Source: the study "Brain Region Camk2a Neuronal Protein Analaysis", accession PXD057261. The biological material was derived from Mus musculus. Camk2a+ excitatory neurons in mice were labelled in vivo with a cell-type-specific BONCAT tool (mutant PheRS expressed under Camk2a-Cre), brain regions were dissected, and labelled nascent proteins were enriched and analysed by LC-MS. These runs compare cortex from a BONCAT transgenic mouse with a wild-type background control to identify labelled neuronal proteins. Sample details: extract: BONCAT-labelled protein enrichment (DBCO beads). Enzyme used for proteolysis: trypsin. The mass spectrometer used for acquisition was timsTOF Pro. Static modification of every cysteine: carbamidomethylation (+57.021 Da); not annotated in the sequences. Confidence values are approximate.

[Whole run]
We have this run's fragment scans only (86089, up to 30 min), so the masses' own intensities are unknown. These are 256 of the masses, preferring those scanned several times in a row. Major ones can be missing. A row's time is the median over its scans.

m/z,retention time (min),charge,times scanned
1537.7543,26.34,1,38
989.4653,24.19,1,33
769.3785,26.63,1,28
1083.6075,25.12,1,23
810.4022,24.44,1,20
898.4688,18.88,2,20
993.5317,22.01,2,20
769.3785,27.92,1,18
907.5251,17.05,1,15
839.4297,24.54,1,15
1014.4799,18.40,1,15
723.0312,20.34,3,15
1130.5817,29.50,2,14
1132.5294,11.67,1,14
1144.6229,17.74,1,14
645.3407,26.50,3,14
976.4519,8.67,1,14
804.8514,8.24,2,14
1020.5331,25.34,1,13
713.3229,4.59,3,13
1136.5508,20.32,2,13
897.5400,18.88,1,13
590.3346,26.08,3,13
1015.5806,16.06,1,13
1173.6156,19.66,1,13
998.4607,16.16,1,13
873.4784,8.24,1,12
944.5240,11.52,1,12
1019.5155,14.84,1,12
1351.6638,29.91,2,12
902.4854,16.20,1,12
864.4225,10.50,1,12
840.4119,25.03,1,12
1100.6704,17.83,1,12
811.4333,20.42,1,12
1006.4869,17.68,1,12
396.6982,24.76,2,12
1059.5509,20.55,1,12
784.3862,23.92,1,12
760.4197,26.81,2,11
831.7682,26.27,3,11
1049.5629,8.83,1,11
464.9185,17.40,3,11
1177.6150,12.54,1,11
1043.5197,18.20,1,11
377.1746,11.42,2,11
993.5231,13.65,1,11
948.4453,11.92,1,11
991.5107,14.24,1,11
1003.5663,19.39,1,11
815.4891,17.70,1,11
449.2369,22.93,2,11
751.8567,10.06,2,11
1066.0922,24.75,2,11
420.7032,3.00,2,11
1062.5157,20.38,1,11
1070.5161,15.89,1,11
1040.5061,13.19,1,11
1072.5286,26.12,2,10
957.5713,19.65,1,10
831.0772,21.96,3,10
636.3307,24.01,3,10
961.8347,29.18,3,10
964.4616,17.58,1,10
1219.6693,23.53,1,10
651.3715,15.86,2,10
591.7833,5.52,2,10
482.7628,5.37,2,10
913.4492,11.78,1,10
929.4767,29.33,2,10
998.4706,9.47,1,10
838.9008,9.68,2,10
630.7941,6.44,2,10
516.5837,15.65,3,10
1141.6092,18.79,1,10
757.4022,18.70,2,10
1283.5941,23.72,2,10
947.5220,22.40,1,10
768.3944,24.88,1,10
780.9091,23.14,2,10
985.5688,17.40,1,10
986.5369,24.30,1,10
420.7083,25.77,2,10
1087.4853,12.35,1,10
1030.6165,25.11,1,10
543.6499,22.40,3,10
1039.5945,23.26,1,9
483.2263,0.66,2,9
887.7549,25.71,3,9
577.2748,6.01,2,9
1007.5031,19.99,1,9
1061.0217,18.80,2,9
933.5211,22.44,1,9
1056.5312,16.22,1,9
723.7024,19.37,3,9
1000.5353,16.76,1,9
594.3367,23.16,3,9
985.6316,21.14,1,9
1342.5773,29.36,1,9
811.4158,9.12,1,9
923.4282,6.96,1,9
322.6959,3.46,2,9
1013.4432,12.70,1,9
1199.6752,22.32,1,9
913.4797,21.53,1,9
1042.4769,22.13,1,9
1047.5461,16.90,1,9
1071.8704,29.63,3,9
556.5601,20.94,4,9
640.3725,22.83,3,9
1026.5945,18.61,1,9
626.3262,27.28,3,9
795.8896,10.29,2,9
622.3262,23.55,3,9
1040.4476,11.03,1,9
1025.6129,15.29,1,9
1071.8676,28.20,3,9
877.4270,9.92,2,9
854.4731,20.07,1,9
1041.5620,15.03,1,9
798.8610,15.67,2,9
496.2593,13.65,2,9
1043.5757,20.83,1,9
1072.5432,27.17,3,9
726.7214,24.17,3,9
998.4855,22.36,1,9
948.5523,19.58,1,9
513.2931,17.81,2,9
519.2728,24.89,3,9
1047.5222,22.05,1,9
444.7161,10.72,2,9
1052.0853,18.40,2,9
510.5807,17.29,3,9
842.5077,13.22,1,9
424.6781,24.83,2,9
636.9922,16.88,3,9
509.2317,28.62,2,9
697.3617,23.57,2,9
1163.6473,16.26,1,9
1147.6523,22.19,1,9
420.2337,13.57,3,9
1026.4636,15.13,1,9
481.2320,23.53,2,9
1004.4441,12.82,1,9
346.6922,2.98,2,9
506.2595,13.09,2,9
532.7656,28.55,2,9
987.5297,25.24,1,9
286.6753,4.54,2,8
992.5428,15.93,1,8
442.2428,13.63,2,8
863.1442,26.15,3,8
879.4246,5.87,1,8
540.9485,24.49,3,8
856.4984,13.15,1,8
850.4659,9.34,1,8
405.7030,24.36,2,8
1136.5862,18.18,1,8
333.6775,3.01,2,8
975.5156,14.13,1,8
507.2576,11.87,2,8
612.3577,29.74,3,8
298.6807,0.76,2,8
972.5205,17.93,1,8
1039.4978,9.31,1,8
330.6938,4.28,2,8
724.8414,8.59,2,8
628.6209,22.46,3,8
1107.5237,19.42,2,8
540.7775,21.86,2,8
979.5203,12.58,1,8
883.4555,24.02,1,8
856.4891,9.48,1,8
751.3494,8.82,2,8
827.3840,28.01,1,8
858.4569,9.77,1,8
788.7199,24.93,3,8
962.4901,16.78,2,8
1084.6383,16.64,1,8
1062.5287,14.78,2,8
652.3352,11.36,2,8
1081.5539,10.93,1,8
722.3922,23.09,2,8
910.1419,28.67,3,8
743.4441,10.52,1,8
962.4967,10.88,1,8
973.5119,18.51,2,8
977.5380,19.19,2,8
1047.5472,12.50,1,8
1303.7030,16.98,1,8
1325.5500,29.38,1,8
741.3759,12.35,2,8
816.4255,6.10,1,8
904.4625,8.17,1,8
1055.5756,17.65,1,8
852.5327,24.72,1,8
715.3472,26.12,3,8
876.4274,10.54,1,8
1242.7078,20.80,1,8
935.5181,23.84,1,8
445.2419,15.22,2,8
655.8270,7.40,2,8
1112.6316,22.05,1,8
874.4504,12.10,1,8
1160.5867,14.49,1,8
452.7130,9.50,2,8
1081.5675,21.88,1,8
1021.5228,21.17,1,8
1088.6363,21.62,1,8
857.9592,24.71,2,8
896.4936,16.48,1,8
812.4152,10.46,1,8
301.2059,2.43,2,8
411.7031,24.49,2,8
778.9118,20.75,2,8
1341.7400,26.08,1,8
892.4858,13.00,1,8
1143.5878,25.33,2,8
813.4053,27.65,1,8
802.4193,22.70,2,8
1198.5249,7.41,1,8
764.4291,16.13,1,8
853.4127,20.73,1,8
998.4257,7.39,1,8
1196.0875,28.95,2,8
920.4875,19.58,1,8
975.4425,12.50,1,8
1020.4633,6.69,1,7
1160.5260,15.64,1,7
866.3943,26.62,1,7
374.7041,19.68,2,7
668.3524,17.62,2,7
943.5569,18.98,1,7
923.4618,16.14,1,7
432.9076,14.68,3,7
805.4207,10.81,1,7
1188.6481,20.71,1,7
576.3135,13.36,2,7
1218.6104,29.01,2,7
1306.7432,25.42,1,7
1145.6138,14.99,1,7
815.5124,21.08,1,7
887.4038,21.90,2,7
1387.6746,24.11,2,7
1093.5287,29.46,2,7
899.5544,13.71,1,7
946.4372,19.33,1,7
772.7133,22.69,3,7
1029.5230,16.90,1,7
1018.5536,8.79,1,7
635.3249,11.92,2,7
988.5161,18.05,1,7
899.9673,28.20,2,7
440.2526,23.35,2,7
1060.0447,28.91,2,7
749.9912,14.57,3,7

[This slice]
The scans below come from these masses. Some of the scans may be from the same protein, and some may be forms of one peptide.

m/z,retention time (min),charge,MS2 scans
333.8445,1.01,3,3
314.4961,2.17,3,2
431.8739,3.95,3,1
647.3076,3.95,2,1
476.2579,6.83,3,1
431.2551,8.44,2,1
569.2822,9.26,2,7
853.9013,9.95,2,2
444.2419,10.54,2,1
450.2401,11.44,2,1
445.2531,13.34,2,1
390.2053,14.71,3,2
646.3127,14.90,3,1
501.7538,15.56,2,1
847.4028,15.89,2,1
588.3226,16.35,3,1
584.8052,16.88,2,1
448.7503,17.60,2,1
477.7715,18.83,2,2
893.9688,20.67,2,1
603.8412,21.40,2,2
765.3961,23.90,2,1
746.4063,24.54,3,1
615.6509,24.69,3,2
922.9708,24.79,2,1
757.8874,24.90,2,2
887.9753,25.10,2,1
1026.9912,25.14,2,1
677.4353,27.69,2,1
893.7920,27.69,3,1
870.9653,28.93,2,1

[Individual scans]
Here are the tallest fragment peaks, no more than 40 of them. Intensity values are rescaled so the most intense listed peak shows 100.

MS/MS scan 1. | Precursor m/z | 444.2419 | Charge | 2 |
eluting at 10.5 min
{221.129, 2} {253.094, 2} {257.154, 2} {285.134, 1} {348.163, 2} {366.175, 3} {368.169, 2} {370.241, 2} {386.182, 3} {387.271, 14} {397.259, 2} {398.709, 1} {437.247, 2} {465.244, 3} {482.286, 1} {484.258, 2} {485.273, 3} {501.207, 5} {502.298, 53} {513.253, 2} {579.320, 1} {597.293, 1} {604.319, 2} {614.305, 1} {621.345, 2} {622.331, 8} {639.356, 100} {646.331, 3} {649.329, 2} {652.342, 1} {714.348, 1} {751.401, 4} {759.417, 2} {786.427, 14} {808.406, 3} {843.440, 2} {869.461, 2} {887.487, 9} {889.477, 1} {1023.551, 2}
Peptide call: TFHDLVR
Chance of being right: 99%
Other contenders: none in contention
Protein: Ras-related protein M-Ras (Mras, O08989)
Marked peaks: 387.271 -> y3 | 502.298 -> y4 | 639.356 -> y5 | 786.427 -> y6 | 386.182 -> b3 | 501.207 -> b4 | 370.241 -> y3-NH3 | 485.273 -> y4-NH3 | 621.345 -> y5-H2O | 622.331 -> y5-NH3 | 368.169 -> b3-H2O | 221.129 -> a2 | 253.094 -> internal-HD | 285.134 -> internal-FH | 366.175 -> internal-HDL | 465.244 -> internal-HDLV

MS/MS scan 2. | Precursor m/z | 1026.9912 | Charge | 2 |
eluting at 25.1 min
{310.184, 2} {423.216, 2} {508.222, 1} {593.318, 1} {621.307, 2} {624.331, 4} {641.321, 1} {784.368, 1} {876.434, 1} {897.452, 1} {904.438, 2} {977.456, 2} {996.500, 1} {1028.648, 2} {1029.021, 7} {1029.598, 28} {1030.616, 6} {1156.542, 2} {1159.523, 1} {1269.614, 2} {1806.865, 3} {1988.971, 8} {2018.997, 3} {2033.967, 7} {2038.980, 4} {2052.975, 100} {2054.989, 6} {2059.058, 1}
Peptide call: VM(ox)GFGLYLM(ox)DGNVSNIYK
Chance of being right: 90%
Other contenders: none in contention
Protein: Cytoplasmic FMR1-interacting protein 2 (Cyfip2, Q5SQX6)
Marked peaks: 624.331 -> y5 | 1269.614 -> y11 | 1806.865 -> y16 | 977.456 -> y17(2+) | 508.222 -> b5 | 621.307 -> b6 | 784.368 -> b7 | 897.452 -> b8 | 1159.523 -> b10 | 2052.975 -> precursor

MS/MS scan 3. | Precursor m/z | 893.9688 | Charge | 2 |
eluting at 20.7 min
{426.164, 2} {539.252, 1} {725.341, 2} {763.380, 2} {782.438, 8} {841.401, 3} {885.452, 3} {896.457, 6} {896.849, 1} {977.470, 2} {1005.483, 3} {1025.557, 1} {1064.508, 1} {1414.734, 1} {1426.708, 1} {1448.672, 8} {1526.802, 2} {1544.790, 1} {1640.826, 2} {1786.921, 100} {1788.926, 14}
Peptide call: PYIETSAKDPPLNVDK
Chance of being right: 90%
Other contenders: none in contention
Protein: Ras-related protein M-Ras (Mras, O08989)
Marked peaks: 782.438 -> y7 | 1025.557 -> y9 | 1526.802 -> y14 | 1005.483 -> b9 | 1426.708 -> b13 | 1640.826 -> b15 | 885.452 -> precursor-NH3(2+) | 1786.921 -> precursor

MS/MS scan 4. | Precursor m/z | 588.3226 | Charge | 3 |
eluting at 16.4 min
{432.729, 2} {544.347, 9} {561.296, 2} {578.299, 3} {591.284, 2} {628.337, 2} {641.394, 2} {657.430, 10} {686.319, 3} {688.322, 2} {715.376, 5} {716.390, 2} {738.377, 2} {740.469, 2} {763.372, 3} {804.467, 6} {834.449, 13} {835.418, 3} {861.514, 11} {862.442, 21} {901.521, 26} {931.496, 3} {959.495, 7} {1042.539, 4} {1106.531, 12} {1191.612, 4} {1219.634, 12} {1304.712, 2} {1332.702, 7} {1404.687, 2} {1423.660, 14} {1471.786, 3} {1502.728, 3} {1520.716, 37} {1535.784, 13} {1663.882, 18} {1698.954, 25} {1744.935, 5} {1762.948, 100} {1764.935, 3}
Peptide call: VKDRESFPM(ox)ILVANK
Chance of being right: 99%
Other contenders: none in contention
Protein: Ras-related protein M-Ras (Mras, O08989)
Marked peaks: 544.347 -> y5 | 657.430 -> y6 | 804.467 -> y7 | 901.521 -> y8 | 1535.784 -> y13 | 1663.882 -> y14 | 628.337 -> b5 | 715.376 -> b6 | 862.442 -> b7 | 959.495 -> b8 | 1106.531 -> b9 | 1332.702 -> b11 | 716.390 -> b12(2+) | 740.469 -> y7-CH4SO | 1471.786 -> y13-CH4SO | 1042.539 -> b9-CH4SO | 834.449 -> a7 | 931.496 -> a8 | 1304.712 -> a11 | 1762.948 -> precursor

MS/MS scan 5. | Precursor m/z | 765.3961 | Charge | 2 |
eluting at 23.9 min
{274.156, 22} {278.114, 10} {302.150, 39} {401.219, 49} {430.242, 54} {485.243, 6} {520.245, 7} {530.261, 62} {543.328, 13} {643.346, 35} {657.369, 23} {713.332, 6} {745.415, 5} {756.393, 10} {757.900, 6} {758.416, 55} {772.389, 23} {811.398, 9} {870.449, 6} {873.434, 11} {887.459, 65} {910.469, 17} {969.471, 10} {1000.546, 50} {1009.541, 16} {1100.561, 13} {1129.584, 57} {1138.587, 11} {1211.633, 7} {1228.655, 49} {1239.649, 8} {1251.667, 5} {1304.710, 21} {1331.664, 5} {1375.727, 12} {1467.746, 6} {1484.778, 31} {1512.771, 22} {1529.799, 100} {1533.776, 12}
Peptide call: no confident match

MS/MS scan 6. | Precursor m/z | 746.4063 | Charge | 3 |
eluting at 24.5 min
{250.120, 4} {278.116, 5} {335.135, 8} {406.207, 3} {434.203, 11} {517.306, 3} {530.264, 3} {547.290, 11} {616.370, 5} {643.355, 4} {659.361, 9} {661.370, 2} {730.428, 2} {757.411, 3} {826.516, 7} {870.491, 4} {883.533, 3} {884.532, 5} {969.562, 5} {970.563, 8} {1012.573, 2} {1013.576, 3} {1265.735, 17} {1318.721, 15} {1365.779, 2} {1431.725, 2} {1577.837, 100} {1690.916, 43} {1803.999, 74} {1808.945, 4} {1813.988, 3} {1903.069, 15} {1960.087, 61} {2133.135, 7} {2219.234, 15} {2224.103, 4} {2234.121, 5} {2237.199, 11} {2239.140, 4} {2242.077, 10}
Peptide call: NYGVIIPYPPSNRYETLLK
Chance of being right: 90%
Other contenders: none in contention
Protein: Cytoplasmic FMR1-interacting protein 2 (Cyfip2, Q5SQX6)
Marked peaks: 659.361 -> y11(2+) | 1577.837 -> y13 | 1690.916 -> y14 | 1803.999 -> y15 | 1903.069 -> y16 | 1960.087 -> y17 | 278.116 -> b2 | 335.135 -> b3 | 434.203 -> b4 | 547.290 -> b5 | 530.264 -> b5-NH3 | 250.120 -> a2 | 406.207 -> a4 | 2237.199 -> precursor

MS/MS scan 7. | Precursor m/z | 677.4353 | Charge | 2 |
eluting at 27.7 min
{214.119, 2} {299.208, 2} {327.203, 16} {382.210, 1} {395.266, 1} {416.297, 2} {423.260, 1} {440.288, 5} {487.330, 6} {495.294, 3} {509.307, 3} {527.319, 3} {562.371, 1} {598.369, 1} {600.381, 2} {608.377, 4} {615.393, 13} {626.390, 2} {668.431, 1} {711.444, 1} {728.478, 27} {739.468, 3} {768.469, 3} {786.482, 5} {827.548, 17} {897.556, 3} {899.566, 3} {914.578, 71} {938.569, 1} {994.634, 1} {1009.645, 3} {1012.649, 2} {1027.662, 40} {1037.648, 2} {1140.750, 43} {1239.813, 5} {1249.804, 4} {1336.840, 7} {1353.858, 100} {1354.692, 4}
Peptide call: NVLISVLQAIRK
Chance of being right: 99%
Other contenders: none in contention
Protein: Cytoplasmic FMR1-interacting protein 2 (Cyfip2, Q5SQX6)
Marked peaks: 416.297 -> y3 | 487.330 -> y4 | 615.393 -> y5 | 728.478 -> y6 | 827.548 -> y7 | 914.578 -> y8 | 1027.662 -> y9 | 1140.750 -> y10 | 1239.813 -> y11 | 214.119 -> b2 | 327.203 -> b3 | 440.288 -> b4 | 527.319 -> b5 | 626.390 -> b6 | 739.468 -> b7 | 938.569 -> b9 | 598.369 -> y5-NH3 | 711.444 -> y6-NH3 | 897.556 -> y8-NH3 | 1009.645 -> y9-H2O | 562.371 -> y10-NH3(2+) | 423.260 -> b4-NH3 | 509.307 -> b5-H2O | 608.377 -> b6-H2O | 299.208 -> a3 | 668.431 -> precursor-H2O(2+) | 1353.858 -> precursor

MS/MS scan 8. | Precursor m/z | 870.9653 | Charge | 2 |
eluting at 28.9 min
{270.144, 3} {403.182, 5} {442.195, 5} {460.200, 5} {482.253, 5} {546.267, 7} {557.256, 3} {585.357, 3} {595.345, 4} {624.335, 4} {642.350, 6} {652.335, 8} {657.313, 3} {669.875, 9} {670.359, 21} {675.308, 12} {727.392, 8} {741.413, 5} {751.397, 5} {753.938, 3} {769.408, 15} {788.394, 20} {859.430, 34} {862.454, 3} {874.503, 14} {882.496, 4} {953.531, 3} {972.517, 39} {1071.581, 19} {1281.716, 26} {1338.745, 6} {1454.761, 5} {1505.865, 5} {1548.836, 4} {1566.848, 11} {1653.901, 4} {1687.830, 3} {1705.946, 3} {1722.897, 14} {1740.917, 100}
Peptide call: SSLDGPIVLAIEDFHK
Chance of being right: 99%
Other contenders: none in contention
Protein: Cytoplasmic FMR1-interacting protein 2 (Cyfip2, Q5SQX6)
Marked peaks: 546.267 -> y4 | 675.308 -> y5 | 788.394 -> y6 | 859.430 -> y7 | 972.517 -> y8 | 1071.581 -> y9 | 1281.716 -> y11 | 1338.745 -> y12 | 669.875 -> y12(2+) | 727.392 -> y13(2+) | 1566.848 -> y14 | 1653.901 -> y15 | 403.182 -> b4 | 460.200 -> b5 | 557.256 -> b6 | 769.408 -> b8 | 882.496 -> b9 | 953.531 -> b10 | 1548.836 -> y14-H2O | 270.144 -> b3-H2O | 442.195 -> b5-H2O | 652.335 -> b7-H2O | 751.397 -> b8-H2O | 741.413 -> a8 | 862.454 -> precursor-NH3(2+) | 1740.917 -> precursor

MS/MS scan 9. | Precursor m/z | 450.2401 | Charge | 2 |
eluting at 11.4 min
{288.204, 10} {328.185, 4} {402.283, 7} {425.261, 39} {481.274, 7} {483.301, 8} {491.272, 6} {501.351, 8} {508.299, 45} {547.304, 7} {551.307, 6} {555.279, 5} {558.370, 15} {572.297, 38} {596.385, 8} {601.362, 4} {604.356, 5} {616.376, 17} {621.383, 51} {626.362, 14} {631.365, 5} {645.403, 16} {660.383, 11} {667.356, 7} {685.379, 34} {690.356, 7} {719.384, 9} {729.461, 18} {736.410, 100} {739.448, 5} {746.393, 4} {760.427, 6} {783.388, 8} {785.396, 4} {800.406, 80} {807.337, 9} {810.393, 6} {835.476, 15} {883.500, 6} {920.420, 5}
Peptide call: VDLM(ox)HLR
Chance of being right: 99%
Other contenders: none in contention
Protein: Ras-related protein M-Ras (Mras, O08989)
Marked peaks: 288.204 -> y2 | 425.261 -> y3 | 572.297 -> y4 | 685.379 -> y5 | 800.406 -> y6 | 328.185 -> b3 | 508.299 -> y4-CH4SO | 621.383 -> y5-CH4SO | 736.410 -> y6-CH4SO | 783.388 -> y6-NH3

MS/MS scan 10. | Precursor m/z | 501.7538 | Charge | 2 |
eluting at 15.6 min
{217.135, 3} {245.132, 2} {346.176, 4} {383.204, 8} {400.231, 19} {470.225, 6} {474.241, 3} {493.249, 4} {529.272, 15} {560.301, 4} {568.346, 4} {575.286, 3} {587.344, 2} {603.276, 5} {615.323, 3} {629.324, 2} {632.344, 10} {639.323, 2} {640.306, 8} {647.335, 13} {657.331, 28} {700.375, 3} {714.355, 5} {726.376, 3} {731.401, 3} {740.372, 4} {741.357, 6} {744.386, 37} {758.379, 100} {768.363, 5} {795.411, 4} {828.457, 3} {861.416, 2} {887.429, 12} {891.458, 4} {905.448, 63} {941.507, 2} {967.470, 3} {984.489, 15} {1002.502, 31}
Peptide call: PFTQEPQR
Chance of being right: 99%
Other contenders: none in contention
Protein: Cytoplasmic FMR1-interacting protein 2 (Cyfip2, Q5SQX6)
Marked peaks: 400.231 -> y3 | 529.272 -> y4 | 657.331 -> y5 | 758.379 -> y6 | 905.448 -> y7 | 245.132 -> b2 | 346.176 -> b3 | 603.276 -> b5 | 383.204 -> y3-NH3 | 639.323 -> y5-H2O | 640.306 -> y5-NH3 | 740.372 -> y6-H2O | 741.357 -> y6-NH3 | 887.429 -> y7-H2O | 217.135 -> a2 | 575.286 -> a5 | 1002.502 -> precursor

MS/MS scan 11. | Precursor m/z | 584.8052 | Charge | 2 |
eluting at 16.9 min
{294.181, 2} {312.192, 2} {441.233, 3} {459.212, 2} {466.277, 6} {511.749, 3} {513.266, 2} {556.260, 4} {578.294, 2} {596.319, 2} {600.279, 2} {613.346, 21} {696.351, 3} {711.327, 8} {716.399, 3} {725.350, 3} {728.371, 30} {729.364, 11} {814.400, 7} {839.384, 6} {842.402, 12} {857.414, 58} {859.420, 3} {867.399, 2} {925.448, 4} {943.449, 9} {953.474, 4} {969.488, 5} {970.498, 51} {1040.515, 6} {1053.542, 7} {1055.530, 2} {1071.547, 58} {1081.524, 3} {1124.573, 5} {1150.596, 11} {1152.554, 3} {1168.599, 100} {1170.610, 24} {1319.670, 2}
Peptide call: PTIEDFYRK
Chance of being right: 99%
Other contenders: none in contention
Protein: Ras-related protein Rap-2a (Rap2a, Q80ZJ1) (or a close relative)
Marked peaks: 466.277 -> y3 | 613.346 -> y4 | 728.371 -> y5 | 857.414 -> y6 | 970.498 -> y7 | 1071.547 -> y8 | 312.192 -> b3 | 441.233 -> b4 | 556.260 -> b5 | 511.749 -> b8(2+) | 596.319 -> y4-NH3 | 953.474 -> y7-NH3 | 1053.542 -> y8-H2O | 294.181 -> b3-H2O | 1168.599 -> precursor

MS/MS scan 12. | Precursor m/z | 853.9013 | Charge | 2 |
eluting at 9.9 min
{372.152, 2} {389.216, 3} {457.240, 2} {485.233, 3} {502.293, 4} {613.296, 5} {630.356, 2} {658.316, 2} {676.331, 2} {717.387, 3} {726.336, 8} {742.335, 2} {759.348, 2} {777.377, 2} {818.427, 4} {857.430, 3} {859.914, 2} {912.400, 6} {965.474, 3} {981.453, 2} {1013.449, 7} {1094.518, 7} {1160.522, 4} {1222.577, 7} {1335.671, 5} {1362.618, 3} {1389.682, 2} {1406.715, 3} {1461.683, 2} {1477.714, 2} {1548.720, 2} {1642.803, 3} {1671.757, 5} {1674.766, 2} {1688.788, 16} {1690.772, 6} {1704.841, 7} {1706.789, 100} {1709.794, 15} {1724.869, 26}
Peptide call: GDGAALQEM(ox)TSQINQK
Chance of being right: 99%
Other contenders: none in contention
Protein: Pre-rRNA-processing protein TSR2 homolog (Tsr2, Q8C8T8)
Marked peaks: 389.216 -> y3 | 502.293 -> y4 | 630.356 -> y5 | 717.387 -> y6 | 818.427 -> y7 | 965.474 -> y8 | 1094.518 -> y9 | 1222.577 -> y10 | 1335.671 -> y11 | 1406.715 -> y12 | 1477.714 -> y13 | 372.152 -> b5 | 485.233 -> b6 | 613.296 -> b7 | 742.335 -> b8 | 1389.682 -> y12-NH3 | 1013.449 -> b11-CH4SO | 457.240 -> a6

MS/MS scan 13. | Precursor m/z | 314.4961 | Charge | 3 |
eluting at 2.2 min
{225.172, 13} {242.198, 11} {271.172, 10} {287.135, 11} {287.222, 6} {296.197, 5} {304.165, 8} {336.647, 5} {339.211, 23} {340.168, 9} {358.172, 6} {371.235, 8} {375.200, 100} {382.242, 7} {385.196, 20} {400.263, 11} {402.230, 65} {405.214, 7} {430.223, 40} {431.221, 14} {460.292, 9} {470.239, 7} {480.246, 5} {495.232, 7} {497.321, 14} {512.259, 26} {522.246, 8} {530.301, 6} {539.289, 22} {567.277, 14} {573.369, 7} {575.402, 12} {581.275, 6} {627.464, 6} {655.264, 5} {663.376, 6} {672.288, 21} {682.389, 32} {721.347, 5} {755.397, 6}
Peptide call: RLCHAER
Chance of being right: 99%
Other contenders: none in contention
Protein: Cytoplasmic FMR1-interacting protein 2 (Cyfip2, Q5SQX6) (or a close relative)
Marked peaks: 304.165 -> y2 | 375.200 -> y3 | 512.259 -> y4 | 672.288 -> y5 | 336.647 -> y5(2+) | 430.223 -> b3 | 567.277 -> b4 | 287.135 -> y2-NH3 | 358.172 -> y3-NH3 | 495.232 -> y4-NH3 | 655.264 -> y5-NH3 | 242.198 -> a2 | 402.230 -> a3 | 539.289 -> a4

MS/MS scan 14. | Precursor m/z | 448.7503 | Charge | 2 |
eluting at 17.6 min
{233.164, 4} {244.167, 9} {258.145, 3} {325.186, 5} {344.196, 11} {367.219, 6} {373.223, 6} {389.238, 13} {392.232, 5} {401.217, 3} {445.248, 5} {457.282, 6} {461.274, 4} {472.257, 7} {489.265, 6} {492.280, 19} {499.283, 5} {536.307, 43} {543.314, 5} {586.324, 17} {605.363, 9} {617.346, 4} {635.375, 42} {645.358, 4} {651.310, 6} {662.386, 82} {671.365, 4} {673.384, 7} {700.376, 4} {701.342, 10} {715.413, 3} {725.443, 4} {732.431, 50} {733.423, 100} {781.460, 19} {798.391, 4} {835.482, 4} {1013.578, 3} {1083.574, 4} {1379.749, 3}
Peptide call: YAGLTFPK
Chance of being right: 99%
Other contenders: none in contention
Protein: Mitogen-activated protein kinase 10 (Mapk10, Q61831)
Marked peaks: 244.167 -> y2 | 492.280 -> y4 | 605.363 -> y5 | 662.386 -> y6 | 733.423 -> y7 | 367.219 -> y7(2+) | 373.223 -> y3-H2O | 645.358 -> y6-NH3 | 715.413 -> y7-H2O

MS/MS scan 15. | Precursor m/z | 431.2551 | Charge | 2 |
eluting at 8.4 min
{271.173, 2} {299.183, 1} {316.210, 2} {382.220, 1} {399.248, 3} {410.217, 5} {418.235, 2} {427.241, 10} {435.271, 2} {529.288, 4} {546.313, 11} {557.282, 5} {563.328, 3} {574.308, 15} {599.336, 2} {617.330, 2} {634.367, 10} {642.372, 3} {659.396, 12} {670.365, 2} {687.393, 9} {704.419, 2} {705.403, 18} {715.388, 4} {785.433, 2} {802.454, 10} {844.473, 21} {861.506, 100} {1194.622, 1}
Peptide call: RAAQFLR
Chance of being right: 99%
Other contenders: none in contention
Protein: Cytoplasmic FMR1-interacting protein 2 (Cyfip2, Q5SQX6) (or a close relative)
Marked peaks: 435.271 -> y3 | 563.328 -> y4 | 634.367 -> y5 | 705.403 -> y6 | 299.183 -> b3 | 427.241 -> b4 | 574.308 -> b5 | 687.393 -> b6 | 271.173 -> y2-NH3 | 410.217 -> b4-NH3 | 557.282 -> b5-NH3 | 670.365 -> b6-NH3 | 399.248 -> a4 | 546.313 -> a5 | 659.396 -> a6 | 861.506 -> precursor

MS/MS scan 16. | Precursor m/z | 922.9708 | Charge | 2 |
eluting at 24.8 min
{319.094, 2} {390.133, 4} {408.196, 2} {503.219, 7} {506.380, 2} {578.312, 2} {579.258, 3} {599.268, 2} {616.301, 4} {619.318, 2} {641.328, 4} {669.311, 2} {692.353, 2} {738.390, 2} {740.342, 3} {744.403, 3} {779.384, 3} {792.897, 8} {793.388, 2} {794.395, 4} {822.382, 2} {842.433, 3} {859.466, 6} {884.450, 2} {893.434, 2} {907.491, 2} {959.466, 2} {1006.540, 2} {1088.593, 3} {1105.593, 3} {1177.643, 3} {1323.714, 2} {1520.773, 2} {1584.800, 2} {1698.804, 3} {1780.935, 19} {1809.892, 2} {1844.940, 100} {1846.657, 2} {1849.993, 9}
Peptide call: FINM(ox)FAVLDELKNM(ox)K
Chance of being right: 90%
Other contenders: none in contention
Protein: Cytoplasmic FMR1-interacting protein 2 (Cyfip2, Q5SQX6) (or a close relative)
Marked peaks: 408.196 -> y3 | 893.434 -> y7 | 1006.540 -> y8 | 1105.593 -> y9 | 1323.714 -> y11 | 1584.800 -> y13 | 792.897 -> y13(2+) | 669.311 -> b5 | 740.342 -> b6 | 1698.804 -> b14 | 1088.593 -> y9-NH3 | 822.382 -> b7-NH3 | 1844.940 -> precursor

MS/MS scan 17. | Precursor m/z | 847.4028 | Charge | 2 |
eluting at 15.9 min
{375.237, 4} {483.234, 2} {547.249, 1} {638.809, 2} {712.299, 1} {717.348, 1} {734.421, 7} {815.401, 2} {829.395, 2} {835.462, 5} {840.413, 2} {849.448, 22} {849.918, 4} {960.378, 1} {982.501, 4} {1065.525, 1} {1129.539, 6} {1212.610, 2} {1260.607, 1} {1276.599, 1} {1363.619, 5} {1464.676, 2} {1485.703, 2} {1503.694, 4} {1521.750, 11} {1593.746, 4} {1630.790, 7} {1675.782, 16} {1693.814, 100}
Peptide call: TAGTSFM(ox)M(ox)TPYVVTR
Chance of being right: 99%
Other contenders: none in contention
Protein: Mitogen-activated protein kinase 10 (Mapk10, Q61831) (or a close relative)
Marked peaks: 375.237 -> y3 | 734.421 -> y6 | 835.462 -> y7 | 982.501 -> y8 | 1129.539 -> y9 | 1276.599 -> y10 | 638.809 -> y10(2+) | 1363.619 -> y11 | 1464.676 -> y12 | 712.299 -> b7 | 960.378 -> b9 | 483.234 -> y8-NH3(2+) | 1212.610 -> y10-CH4SO | 1503.694 -> y13-H2O | 547.249 -> b6-H2O | 815.401 -> precursor-CH4SO(2+)

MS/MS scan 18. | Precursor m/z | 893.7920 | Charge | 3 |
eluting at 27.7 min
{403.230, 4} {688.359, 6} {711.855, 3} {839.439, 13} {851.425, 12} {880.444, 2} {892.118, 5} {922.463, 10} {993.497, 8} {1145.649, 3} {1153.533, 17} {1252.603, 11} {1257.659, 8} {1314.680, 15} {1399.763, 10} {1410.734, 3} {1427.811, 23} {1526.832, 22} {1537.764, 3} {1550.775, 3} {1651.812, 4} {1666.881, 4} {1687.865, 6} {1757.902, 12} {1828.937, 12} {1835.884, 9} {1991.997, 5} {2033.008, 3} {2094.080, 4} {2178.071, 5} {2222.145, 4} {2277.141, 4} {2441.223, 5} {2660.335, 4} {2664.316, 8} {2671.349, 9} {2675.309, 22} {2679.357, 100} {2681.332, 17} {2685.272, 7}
Peptide call: YQNLKPIGSGAQGIVCAAYDAVLDR
Chance of being right: 99%
Other contenders: none in contention
Protein: Mitogen-activated protein kinase 10 (Mapk10, Q61831)
Marked peaks: 403.230 -> y3 | 688.359 -> y6 | 851.425 -> y7 | 922.463 -> y8 | 993.497 -> y9 | 1153.533 -> y10 | 1252.603 -> y11 | 711.855 -> y13(2+) | 1550.775 -> y14 | 2033.008 -> y20 | 839.439 -> y24(3+) | 1257.659 -> b12 | 1314.680 -> b13 | 1526.832 -> b15 | 1757.902 -> b17 | 1828.937 -> b18 | 1991.997 -> b19 | 2178.071 -> b21 | 2277.141 -> b22 | 1410.734 -> b14-NH3 | 2679.357 -> precursor

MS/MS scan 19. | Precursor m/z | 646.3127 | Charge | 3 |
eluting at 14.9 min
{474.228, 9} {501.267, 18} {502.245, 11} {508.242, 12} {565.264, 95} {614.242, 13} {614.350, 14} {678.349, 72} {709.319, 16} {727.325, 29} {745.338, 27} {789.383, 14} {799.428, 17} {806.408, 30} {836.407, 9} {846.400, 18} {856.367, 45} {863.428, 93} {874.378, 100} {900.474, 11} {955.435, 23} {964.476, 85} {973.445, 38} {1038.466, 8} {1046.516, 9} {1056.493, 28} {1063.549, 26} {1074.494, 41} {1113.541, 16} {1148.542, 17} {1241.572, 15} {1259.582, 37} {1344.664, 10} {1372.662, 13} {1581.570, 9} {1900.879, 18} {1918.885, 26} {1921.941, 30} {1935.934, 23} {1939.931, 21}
Peptide call: EDKDGSLEVTGQLGDVM(ox)K
Chance of being right: 90%
Other contenders: none in contention
Protein: Lon protease homolog, mitochondrial (Lonp1, Q8CGK3)
Marked peaks: 508.242 -> y4 | 565.264 -> y5 | 678.349 -> y6 | 806.408 -> y7 | 863.428 -> y8 | 964.476 -> y9 | 1063.549 -> y10 | 745.338 -> b7 | 874.378 -> b8 | 973.445 -> b9 | 1074.494 -> b10 | 1259.582 -> b12 | 1372.662 -> b13 | 501.267 -> y5-CH4SO | 614.350 -> y6-CH4SO | 789.383 -> y7-NH3 | 799.428 -> y8-CH4SO | 846.400 -> y8-NH3 | 900.474 -> y9-CH4SO | 474.228 -> y9-NH3(2+) | 1046.516 -> y10-NH3 | 614.242 -> b6-H2O | 727.325 -> b7-H2O | 856.367 -> b8-H2O | 955.435 -> b9-H2O | 1056.493 -> b10-H2O | 1241.572 -> b12-H2O | 1344.664 -> a13

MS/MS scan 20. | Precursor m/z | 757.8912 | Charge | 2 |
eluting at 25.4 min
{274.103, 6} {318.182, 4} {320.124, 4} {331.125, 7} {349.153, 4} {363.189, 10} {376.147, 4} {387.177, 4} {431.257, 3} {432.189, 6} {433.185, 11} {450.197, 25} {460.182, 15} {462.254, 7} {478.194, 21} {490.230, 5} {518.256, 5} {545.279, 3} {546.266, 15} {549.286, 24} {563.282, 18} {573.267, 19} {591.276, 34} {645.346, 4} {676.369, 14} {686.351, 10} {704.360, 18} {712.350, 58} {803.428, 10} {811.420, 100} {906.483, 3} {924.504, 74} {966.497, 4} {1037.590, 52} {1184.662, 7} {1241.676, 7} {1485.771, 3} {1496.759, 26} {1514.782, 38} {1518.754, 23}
Peptide call: TGDGFLIVYSVTDK
Chance of being right: 99%
Other contenders: none in contention
Protein: Ras-related protein M-Ras (Mras, O08989)
Marked peaks: 363.189 -> y3 | 462.254 -> y4 | 549.286 -> y5 | 712.350 -> y6 | 811.420 -> y7 | 924.504 -> y8 | 1037.590 -> y9 | 1184.662 -> y10 | 1241.676 -> y11 | 274.103 -> b3 | 331.125 -> b4 | 478.194 -> b5 | 591.276 -> b6 | 704.360 -> b7 | 803.428 -> b8 | 966.497 -> b9 | 906.483 -> y8-H2O | 460.182 -> b5-H2O | 573.267 -> b6-H2O | 686.351 -> b7-H2O | 450.197 -> a5 | 563.282 -> a6 | 676.369 -> a7 | 1514.782 -> precursor | 318.182 -> internal-GFL | 320.124 -> internal-DGF

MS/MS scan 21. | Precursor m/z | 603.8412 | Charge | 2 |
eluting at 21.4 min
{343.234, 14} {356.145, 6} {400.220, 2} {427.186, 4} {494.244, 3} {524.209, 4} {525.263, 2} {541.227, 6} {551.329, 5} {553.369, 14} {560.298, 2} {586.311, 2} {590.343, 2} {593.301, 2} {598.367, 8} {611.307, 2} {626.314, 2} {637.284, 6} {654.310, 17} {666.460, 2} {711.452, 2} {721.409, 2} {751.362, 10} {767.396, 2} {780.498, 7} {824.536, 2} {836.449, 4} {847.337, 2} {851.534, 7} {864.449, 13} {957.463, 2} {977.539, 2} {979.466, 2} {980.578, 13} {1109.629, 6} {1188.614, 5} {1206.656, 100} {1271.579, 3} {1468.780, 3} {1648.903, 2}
Peptide call: PEEANIPIPVK
Chance of being right: 99%
Other contenders: none in contention
Protein: Peptidyl-glycine alpha-amidating monooxygenase (Pam, P97467)
Marked peaks: 343.234 -> y3 | 553.369 -> y5 | 666.460 -> y6 | 780.498 -> y7 | 851.534 -> y8 | 980.578 -> y9 | 1109.629 -> y10 | 356.145 -> b3 | 427.186 -> b4 | 541.227 -> b5 | 654.310 -> b6 | 751.362 -> b7 | 864.449 -> b8 | 637.284 -> b6-NH3 | 626.314 -> a6 | 836.449 -> a8

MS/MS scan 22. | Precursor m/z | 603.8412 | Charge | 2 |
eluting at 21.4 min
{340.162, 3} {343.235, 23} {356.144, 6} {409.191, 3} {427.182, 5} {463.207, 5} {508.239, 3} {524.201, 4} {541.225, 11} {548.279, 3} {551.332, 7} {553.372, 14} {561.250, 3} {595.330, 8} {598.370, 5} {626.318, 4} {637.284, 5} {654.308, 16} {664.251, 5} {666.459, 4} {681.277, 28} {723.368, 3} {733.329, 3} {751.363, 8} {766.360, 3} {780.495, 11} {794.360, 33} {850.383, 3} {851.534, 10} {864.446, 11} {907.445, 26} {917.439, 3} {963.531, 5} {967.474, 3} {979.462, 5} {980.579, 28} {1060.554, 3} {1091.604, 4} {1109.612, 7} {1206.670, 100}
The same precursor as scan 21 and at about the same time. The peaks in common include scan 21's b8, y3, y5, y6, y7, y8, y9 and y10.
Peptide call: PEEANIPIPVK
Chance of being right: 99%
Other contenders: none in contention
Protein: Peptidyl-glycine alpha-amidating monooxygenase (Pam, P97467)
Marked peaks: 343.235 -> y3 | 553.372 -> y5 | 666.459 -> y6 | 780.495 -> y7 | 851.534 -> y8 | 980.579 -> y9 | 1109.612 -> y10 | 356.144 -> b3 | 427.182 -> b4 | 541.225 -> b5 | 654.308 -> b6 | 751.363 -> b7 | 864.446 -> b8 | 1060.554 -> b10 | 1091.604 -> y10-H2O | 524.201 -> b5-NH3 | 637.284 -> b6-NH3 | 626.318 -> a6 | 723.368 -> a7 | 595.330 -> precursor-NH3(2+) | 1206.670 -> precursor

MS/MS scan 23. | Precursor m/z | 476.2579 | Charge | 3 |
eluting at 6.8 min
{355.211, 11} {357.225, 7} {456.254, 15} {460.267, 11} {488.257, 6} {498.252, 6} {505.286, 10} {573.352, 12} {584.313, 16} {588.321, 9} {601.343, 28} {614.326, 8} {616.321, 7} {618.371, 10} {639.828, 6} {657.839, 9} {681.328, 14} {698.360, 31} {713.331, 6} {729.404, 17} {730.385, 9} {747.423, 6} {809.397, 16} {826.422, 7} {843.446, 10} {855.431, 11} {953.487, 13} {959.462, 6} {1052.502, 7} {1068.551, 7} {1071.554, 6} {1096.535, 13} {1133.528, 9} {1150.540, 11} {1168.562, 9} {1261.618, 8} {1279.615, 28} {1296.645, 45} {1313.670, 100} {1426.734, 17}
Peptide call: LSRPFQNQTHAK
Chance of being right: 99%
Other contenders: none in contention
Protein: Mitogen-activated protein kinase 10 (Mapk10, Q61831) (or a close relative)
Marked peaks: 355.211 -> y3 | 456.254 -> y4 | 584.313 -> y5 | 698.360 -> y6 | 826.422 -> y7 | 1313.670 -> y11 | 357.225 -> b3 | 601.343 -> b5 | 729.404 -> b6 | 843.446 -> b7 | 681.328 -> y6-NH3 | 809.397 -> y7-NH3 | 1296.645 -> y11-NH3 | 953.487 -> b8-H2O | 573.352 -> a5

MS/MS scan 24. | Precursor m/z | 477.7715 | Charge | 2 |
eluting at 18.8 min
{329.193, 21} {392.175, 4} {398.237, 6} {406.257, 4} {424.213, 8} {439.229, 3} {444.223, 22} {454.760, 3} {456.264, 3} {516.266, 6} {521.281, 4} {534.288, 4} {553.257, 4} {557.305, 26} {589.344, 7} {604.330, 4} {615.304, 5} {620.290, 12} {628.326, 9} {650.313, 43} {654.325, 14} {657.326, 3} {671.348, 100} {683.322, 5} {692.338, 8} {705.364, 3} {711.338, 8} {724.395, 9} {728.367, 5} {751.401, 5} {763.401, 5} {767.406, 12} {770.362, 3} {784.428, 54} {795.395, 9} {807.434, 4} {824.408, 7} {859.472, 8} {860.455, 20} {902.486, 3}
Peptide call: GLLNLDGPR
Chance of being right: 99%
Other contenders: none in contention
Protein: Cytochrome P450 4X1 (Cyp4x1, Q6A152)
Marked peaks: 329.193 -> y3 | 444.223 -> y4 | 557.305 -> y5 | 671.348 -> y6 | 784.428 -> y7 | 398.237 -> b4 | 654.325 -> y6-NH3 | 767.406 -> y7-NH3 | 763.401 -> b8-NH3

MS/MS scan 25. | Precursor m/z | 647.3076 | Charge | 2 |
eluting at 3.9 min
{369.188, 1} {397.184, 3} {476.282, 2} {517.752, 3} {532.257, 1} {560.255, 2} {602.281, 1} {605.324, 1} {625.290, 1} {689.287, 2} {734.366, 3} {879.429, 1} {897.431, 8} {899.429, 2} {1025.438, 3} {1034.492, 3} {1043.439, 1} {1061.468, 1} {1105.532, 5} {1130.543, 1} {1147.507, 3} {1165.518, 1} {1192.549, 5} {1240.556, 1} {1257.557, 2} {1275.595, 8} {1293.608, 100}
Peptide call: TSAHYEENKSK
Chance of being right: 99%
Other contenders: none in contention
Protein: Cytoplasmic FMR1-interacting protein 2 (Cyfip2, Q5SQX6)
Marked peaks: 476.282 -> y4 | 605.324 -> y5 | 734.366 -> y6 | 897.431 -> y7 | 1034.492 -> y8 | 517.752 -> y8(2+) | 1105.532 -> y9 | 1192.549 -> y10 | 397.184 -> b4 | 560.255 -> b5 | 689.287 -> b6 | 1147.507 -> b10 | 879.429 -> y7-H2O | 1043.439 -> b9-NH3 | 369.188 -> a4 | 1293.608 -> precursor

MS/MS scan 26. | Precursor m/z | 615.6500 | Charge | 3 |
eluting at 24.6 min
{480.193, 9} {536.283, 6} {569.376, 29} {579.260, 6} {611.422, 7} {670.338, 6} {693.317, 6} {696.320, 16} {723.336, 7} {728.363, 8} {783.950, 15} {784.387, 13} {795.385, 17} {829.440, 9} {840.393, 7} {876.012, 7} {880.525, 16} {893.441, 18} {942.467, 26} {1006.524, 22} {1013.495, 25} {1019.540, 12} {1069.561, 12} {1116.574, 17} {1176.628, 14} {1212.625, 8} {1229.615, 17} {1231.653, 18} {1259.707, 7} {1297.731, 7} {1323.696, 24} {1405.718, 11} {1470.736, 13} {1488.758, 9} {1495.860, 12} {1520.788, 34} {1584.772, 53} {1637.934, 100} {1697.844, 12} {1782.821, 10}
The same neutral mass as scan 16, in a different charge state and at about the same time. Shared peaks include scan 16's y7, y8, y11 and y13.
Peptide call: FINM(ox)FAVLDELKNM(ox)K
Chance of being right: 99%
Other contenders: none in contention
Protein: Cytoplasmic FMR1-interacting protein 2 (Cyfip2, Q5SQX6) (or a close relative)
Marked peaks: 536.283 -> y4 | 893.441 -> y7 | 1006.524 -> y8 | 1176.628 -> y10 | 1323.696 -> y11 | 1470.736 -> y12 | 1584.772 -> y13 | 1697.844 -> y14 | 829.440 -> y7-CH4SO | 784.387 -> y13-NH3(2+) | 480.193 -> internal-NM(ox)FA

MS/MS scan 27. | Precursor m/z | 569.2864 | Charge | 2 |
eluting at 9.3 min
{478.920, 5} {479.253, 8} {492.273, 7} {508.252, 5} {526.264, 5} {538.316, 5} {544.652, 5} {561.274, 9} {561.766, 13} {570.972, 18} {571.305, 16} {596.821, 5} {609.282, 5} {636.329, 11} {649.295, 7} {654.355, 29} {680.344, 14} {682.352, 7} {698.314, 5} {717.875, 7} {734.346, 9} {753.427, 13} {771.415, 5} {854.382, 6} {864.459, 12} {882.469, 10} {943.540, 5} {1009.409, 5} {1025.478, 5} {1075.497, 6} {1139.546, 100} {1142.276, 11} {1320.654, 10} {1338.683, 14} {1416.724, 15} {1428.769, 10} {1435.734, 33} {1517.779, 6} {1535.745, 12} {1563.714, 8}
Peptide call: no reliable match

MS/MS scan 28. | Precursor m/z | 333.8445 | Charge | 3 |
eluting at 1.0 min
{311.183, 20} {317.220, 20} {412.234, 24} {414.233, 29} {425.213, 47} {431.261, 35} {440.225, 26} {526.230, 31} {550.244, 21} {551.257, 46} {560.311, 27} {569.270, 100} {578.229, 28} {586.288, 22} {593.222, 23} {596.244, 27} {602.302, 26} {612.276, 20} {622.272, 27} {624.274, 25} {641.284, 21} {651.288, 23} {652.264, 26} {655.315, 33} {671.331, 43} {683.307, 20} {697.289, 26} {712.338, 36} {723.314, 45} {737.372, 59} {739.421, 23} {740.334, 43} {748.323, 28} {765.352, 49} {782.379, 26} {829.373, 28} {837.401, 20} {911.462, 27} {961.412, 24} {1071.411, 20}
Peptide call: unidentified

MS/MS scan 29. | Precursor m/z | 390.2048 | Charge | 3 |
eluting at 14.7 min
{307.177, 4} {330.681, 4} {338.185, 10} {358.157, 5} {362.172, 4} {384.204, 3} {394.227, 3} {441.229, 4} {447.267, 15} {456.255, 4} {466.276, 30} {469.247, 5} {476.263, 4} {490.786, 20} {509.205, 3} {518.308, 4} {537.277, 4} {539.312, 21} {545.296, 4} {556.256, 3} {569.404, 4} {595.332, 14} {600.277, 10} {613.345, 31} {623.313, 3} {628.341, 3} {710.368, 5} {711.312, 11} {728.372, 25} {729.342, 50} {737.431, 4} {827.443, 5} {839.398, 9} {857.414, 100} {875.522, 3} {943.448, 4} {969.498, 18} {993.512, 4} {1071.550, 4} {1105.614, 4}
The same neutral mass as scan 11, at another charge, but 2 min earlier. Recurring here: scan 11's b4, b5, y3, y4, y5, y6 and y8.
Peptide call: PTIEDFYRK
Chance of being right: 99%
Other contenders: none in contention
Protein: Ras-related protein Rap-2a (Rap2a, Q80ZJ1) (or a close relative)
Marked peaks: 466.276 -> y3 | 613.345 -> y4 | 307.177 -> y4(2+) | 728.372 -> y5 | 857.414 -> y6 | 1071.550 -> y8 | 441.229 -> b4 | 556.256 -> b5 | 595.332 -> y4-H2O | 710.368 -> y5-H2O | 839.398 -> y6-H2O | 384.204 -> precursor-H2O(3+)

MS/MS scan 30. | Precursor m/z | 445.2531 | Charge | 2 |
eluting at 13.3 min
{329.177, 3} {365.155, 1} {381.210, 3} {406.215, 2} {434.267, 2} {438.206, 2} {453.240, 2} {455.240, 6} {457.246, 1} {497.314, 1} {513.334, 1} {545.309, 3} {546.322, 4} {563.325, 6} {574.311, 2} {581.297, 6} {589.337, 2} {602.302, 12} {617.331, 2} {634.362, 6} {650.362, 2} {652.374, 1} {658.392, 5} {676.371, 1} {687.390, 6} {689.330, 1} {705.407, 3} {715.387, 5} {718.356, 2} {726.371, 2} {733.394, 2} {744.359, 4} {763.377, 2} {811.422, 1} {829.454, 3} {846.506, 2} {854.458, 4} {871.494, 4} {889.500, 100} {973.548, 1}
Against scan 15, this peptide measures about 28.00 Da heavier. Shared peaks include that scan's y4, y5 and y6. Shifted by that mass: scan 15's b4 to 455.240, b5 to 602.302, b6 to 715.387.
Peptide call: (fo)-RAAQFLR
Chance of being right: 80%
Other contenders: none in contention
Protein: Cytoplasmic FMR1-interacting protein 2 (Cyfip2, Q5SQX6) (or a close relative), if the peptide is right
Marked peaks: 563.325 -> y4 | 634.362 -> y5 | 705.407 -> y6 | 455.240 -> b4 | 602.302 -> b5 | 715.387 -> b6 | 617.331 -> y5-NH3 | 438.206 -> b4-NH3 | 574.311 -> a5 | 687.390 -> a6 | 889.500 -> precursor

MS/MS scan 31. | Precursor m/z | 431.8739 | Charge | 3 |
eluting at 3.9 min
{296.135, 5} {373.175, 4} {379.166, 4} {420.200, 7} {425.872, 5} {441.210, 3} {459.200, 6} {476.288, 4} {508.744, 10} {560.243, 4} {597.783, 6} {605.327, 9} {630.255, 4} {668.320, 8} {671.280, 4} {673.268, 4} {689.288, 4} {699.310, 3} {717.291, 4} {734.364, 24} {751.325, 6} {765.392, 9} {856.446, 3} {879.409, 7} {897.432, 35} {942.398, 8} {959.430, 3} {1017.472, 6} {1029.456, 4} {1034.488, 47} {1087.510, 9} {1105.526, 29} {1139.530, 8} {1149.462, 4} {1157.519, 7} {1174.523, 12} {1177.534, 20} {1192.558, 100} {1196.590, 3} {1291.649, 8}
The same neutral mass as scan 25, in a different charge state and at about the same time. Shared peaks include scan 25's b6, y4, y5, y6, y7, y8, y9 and y10.
Peptide call: TSAHYEENKSK
Chance of being right: 99%
Other contenders: none in contention
Protein: Cytoplasmic FMR1-interacting protein 2 (Cyfip2, Q5SQX6)
Marked peaks: 476.288 -> y4 | 605.327 -> y5 | 734.364 -> y6 | 897.432 -> y7 | 1034.488 -> y8 | 1105.526 -> y9 | 1192.558 -> y10 | 560.243 -> b5 | 689.288 -> b6 | 879.409 -> y7-H2O | 1017.472 -> y8-NH3 | 508.744 -> y8-H2O(2+) | 1087.510 -> y9-H2O | 379.166 -> b4-H2O | 671.280 -> b6-H2O | 425.872 -> precursor-H2O(3+) | 296.135 -> internal-SAH | 459.200 -> internal-SAHY

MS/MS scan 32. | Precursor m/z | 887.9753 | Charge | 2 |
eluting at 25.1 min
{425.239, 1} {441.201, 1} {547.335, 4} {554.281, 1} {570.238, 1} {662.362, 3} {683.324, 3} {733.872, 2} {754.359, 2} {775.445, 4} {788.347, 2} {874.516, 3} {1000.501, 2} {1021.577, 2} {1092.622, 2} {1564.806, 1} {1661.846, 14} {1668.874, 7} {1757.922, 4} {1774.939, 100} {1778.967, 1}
Peptide call: LPVDEEAFVIDFKPR
Chance of being right: 99%
Other contenders: none in contention
Protein: Peptidyl-glycine alpha-amidating monooxygenase (Pam, P97467)
Marked peaks: 547.335 -> y4 | 662.362 -> y5 | 775.445 -> y6 | 874.516 -> y7 | 1021.577 -> y8 | 1092.622 -> y9 | 1564.806 -> y13 | 1661.846 -> y14 | 425.239 -> b4 | 554.281 -> b5 | 683.324 -> b6 | 754.359 -> b7 | 1000.501 -> b9 | 1774.939 -> precursor | 441.201 -> internal-PVDE | 570.238 -> internal-PVDEE

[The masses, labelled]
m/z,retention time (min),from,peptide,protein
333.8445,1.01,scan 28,not assigned,-
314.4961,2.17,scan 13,RLCHAER,Cyfip2 (or a close relative)
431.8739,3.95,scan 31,TSAHYEENKSK,Cyfip2
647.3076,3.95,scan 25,TSAHYEENKSK,Cyfip2
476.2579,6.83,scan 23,LSRPFQNQTHAK,Mapk10 (or a close relative)
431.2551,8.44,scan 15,RAAQFLR,Cyfip2 (or a close relative)
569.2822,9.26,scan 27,not assigned,-
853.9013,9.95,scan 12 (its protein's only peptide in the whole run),GDGAALQEM(ox)TSQINQK,Tsr2 (rests on one peptide)
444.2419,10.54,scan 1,TFHDLVR,Mras
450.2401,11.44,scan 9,VDLM(ox)HLR,Mras
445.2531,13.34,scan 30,(fo)-RAAQFLR (uncertain),"Cyfip2 (or a close relative), if the peptide is right"
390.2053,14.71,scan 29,PTIEDFYRK,Rap2a (or a close relative)
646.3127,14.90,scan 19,EDKDGSLEVTGQLGDVM(ox)K,Lonp1
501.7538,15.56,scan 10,PFTQEPQR,Cyfip2
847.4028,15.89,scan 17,TAGTSFM(ox)M(ox)TPYVVTR,Mapk10 (or a close relative)
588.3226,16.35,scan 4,VKDRESFPM(ox)ILVANK,Mras
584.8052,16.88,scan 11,PTIEDFYRK,Rap2a (or a close relative)
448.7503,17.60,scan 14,YAGLTFPK,Mapk10
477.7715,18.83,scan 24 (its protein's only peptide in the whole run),GLLNLDGPR,Cyp4x1 (rests on one peptide)
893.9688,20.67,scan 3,PYIETSAKDPPLNVDK,Mras
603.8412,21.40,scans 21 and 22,PEEANIPIPVK,Pam
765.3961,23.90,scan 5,not assigned,-
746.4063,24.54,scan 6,NYGVIIPYPPSNRYETLLK,Cyfip2
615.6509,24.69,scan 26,FINM(ox)FAVLDELKNM(ox)K,Cyfip2 (or a close relative)
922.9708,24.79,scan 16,FINM(ox)FAVLDELKNM(ox)K,Cyfip2 (or a close relative)
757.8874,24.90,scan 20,TGDGFLIVYSVTDK,Mras
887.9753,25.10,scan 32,LPVDEEAFVIDFKPR,Pam
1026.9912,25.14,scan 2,VM(ox)GFGLYLM(ox)DGNVSNIYK,Cyfip2
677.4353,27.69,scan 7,NVLISVLQAIRK,Cyfip2
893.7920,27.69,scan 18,YQNLKPIGSGAQGIVCAAYDAVLDR,Mapk10
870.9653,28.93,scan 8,SSLDGPIVLAIEDFHK,Cyfip2

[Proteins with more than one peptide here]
- Scans 1, 3, 4, 9 and 20: 5 peptides of Ras-related protein M-Ras (Mras, O08989). These scans cover residues 84-97, 113-134 and 151-173 of its 208 residues.
- Scans 2, 6, 7, 8, 10, 13, 15, 16, 25, 26 and 31: 9 peptides of Cytoplasmic FMR1-interacting protein 2 (Cyfip2, Q5SQX6). These scans cover residues 142-148, 164-178, 190-196, 266-283, 321-331, 504-515, 581-596, 732-750 and 869-876 of its 1253 residues. 3 of the peptides could also come from a close relative. Scan 30 may belong here too.
- Scans 14, 17, 18 and 23: 4 peptides of Mitogen-activated protein kinase 10 (Mapk10, Q61831). These scans cover residues 64-88, 95-106, 213-227 and 304-311 of its 464 residues. 2 of the peptides could also come from a close relative.
- Scans 21, 22 and 32: 2 peptides of Peptidyl-glycine alpha-amidating monooxygenase (Pam, P97467). These scans cover residues 85-99 and 346-356 of its 979 residues.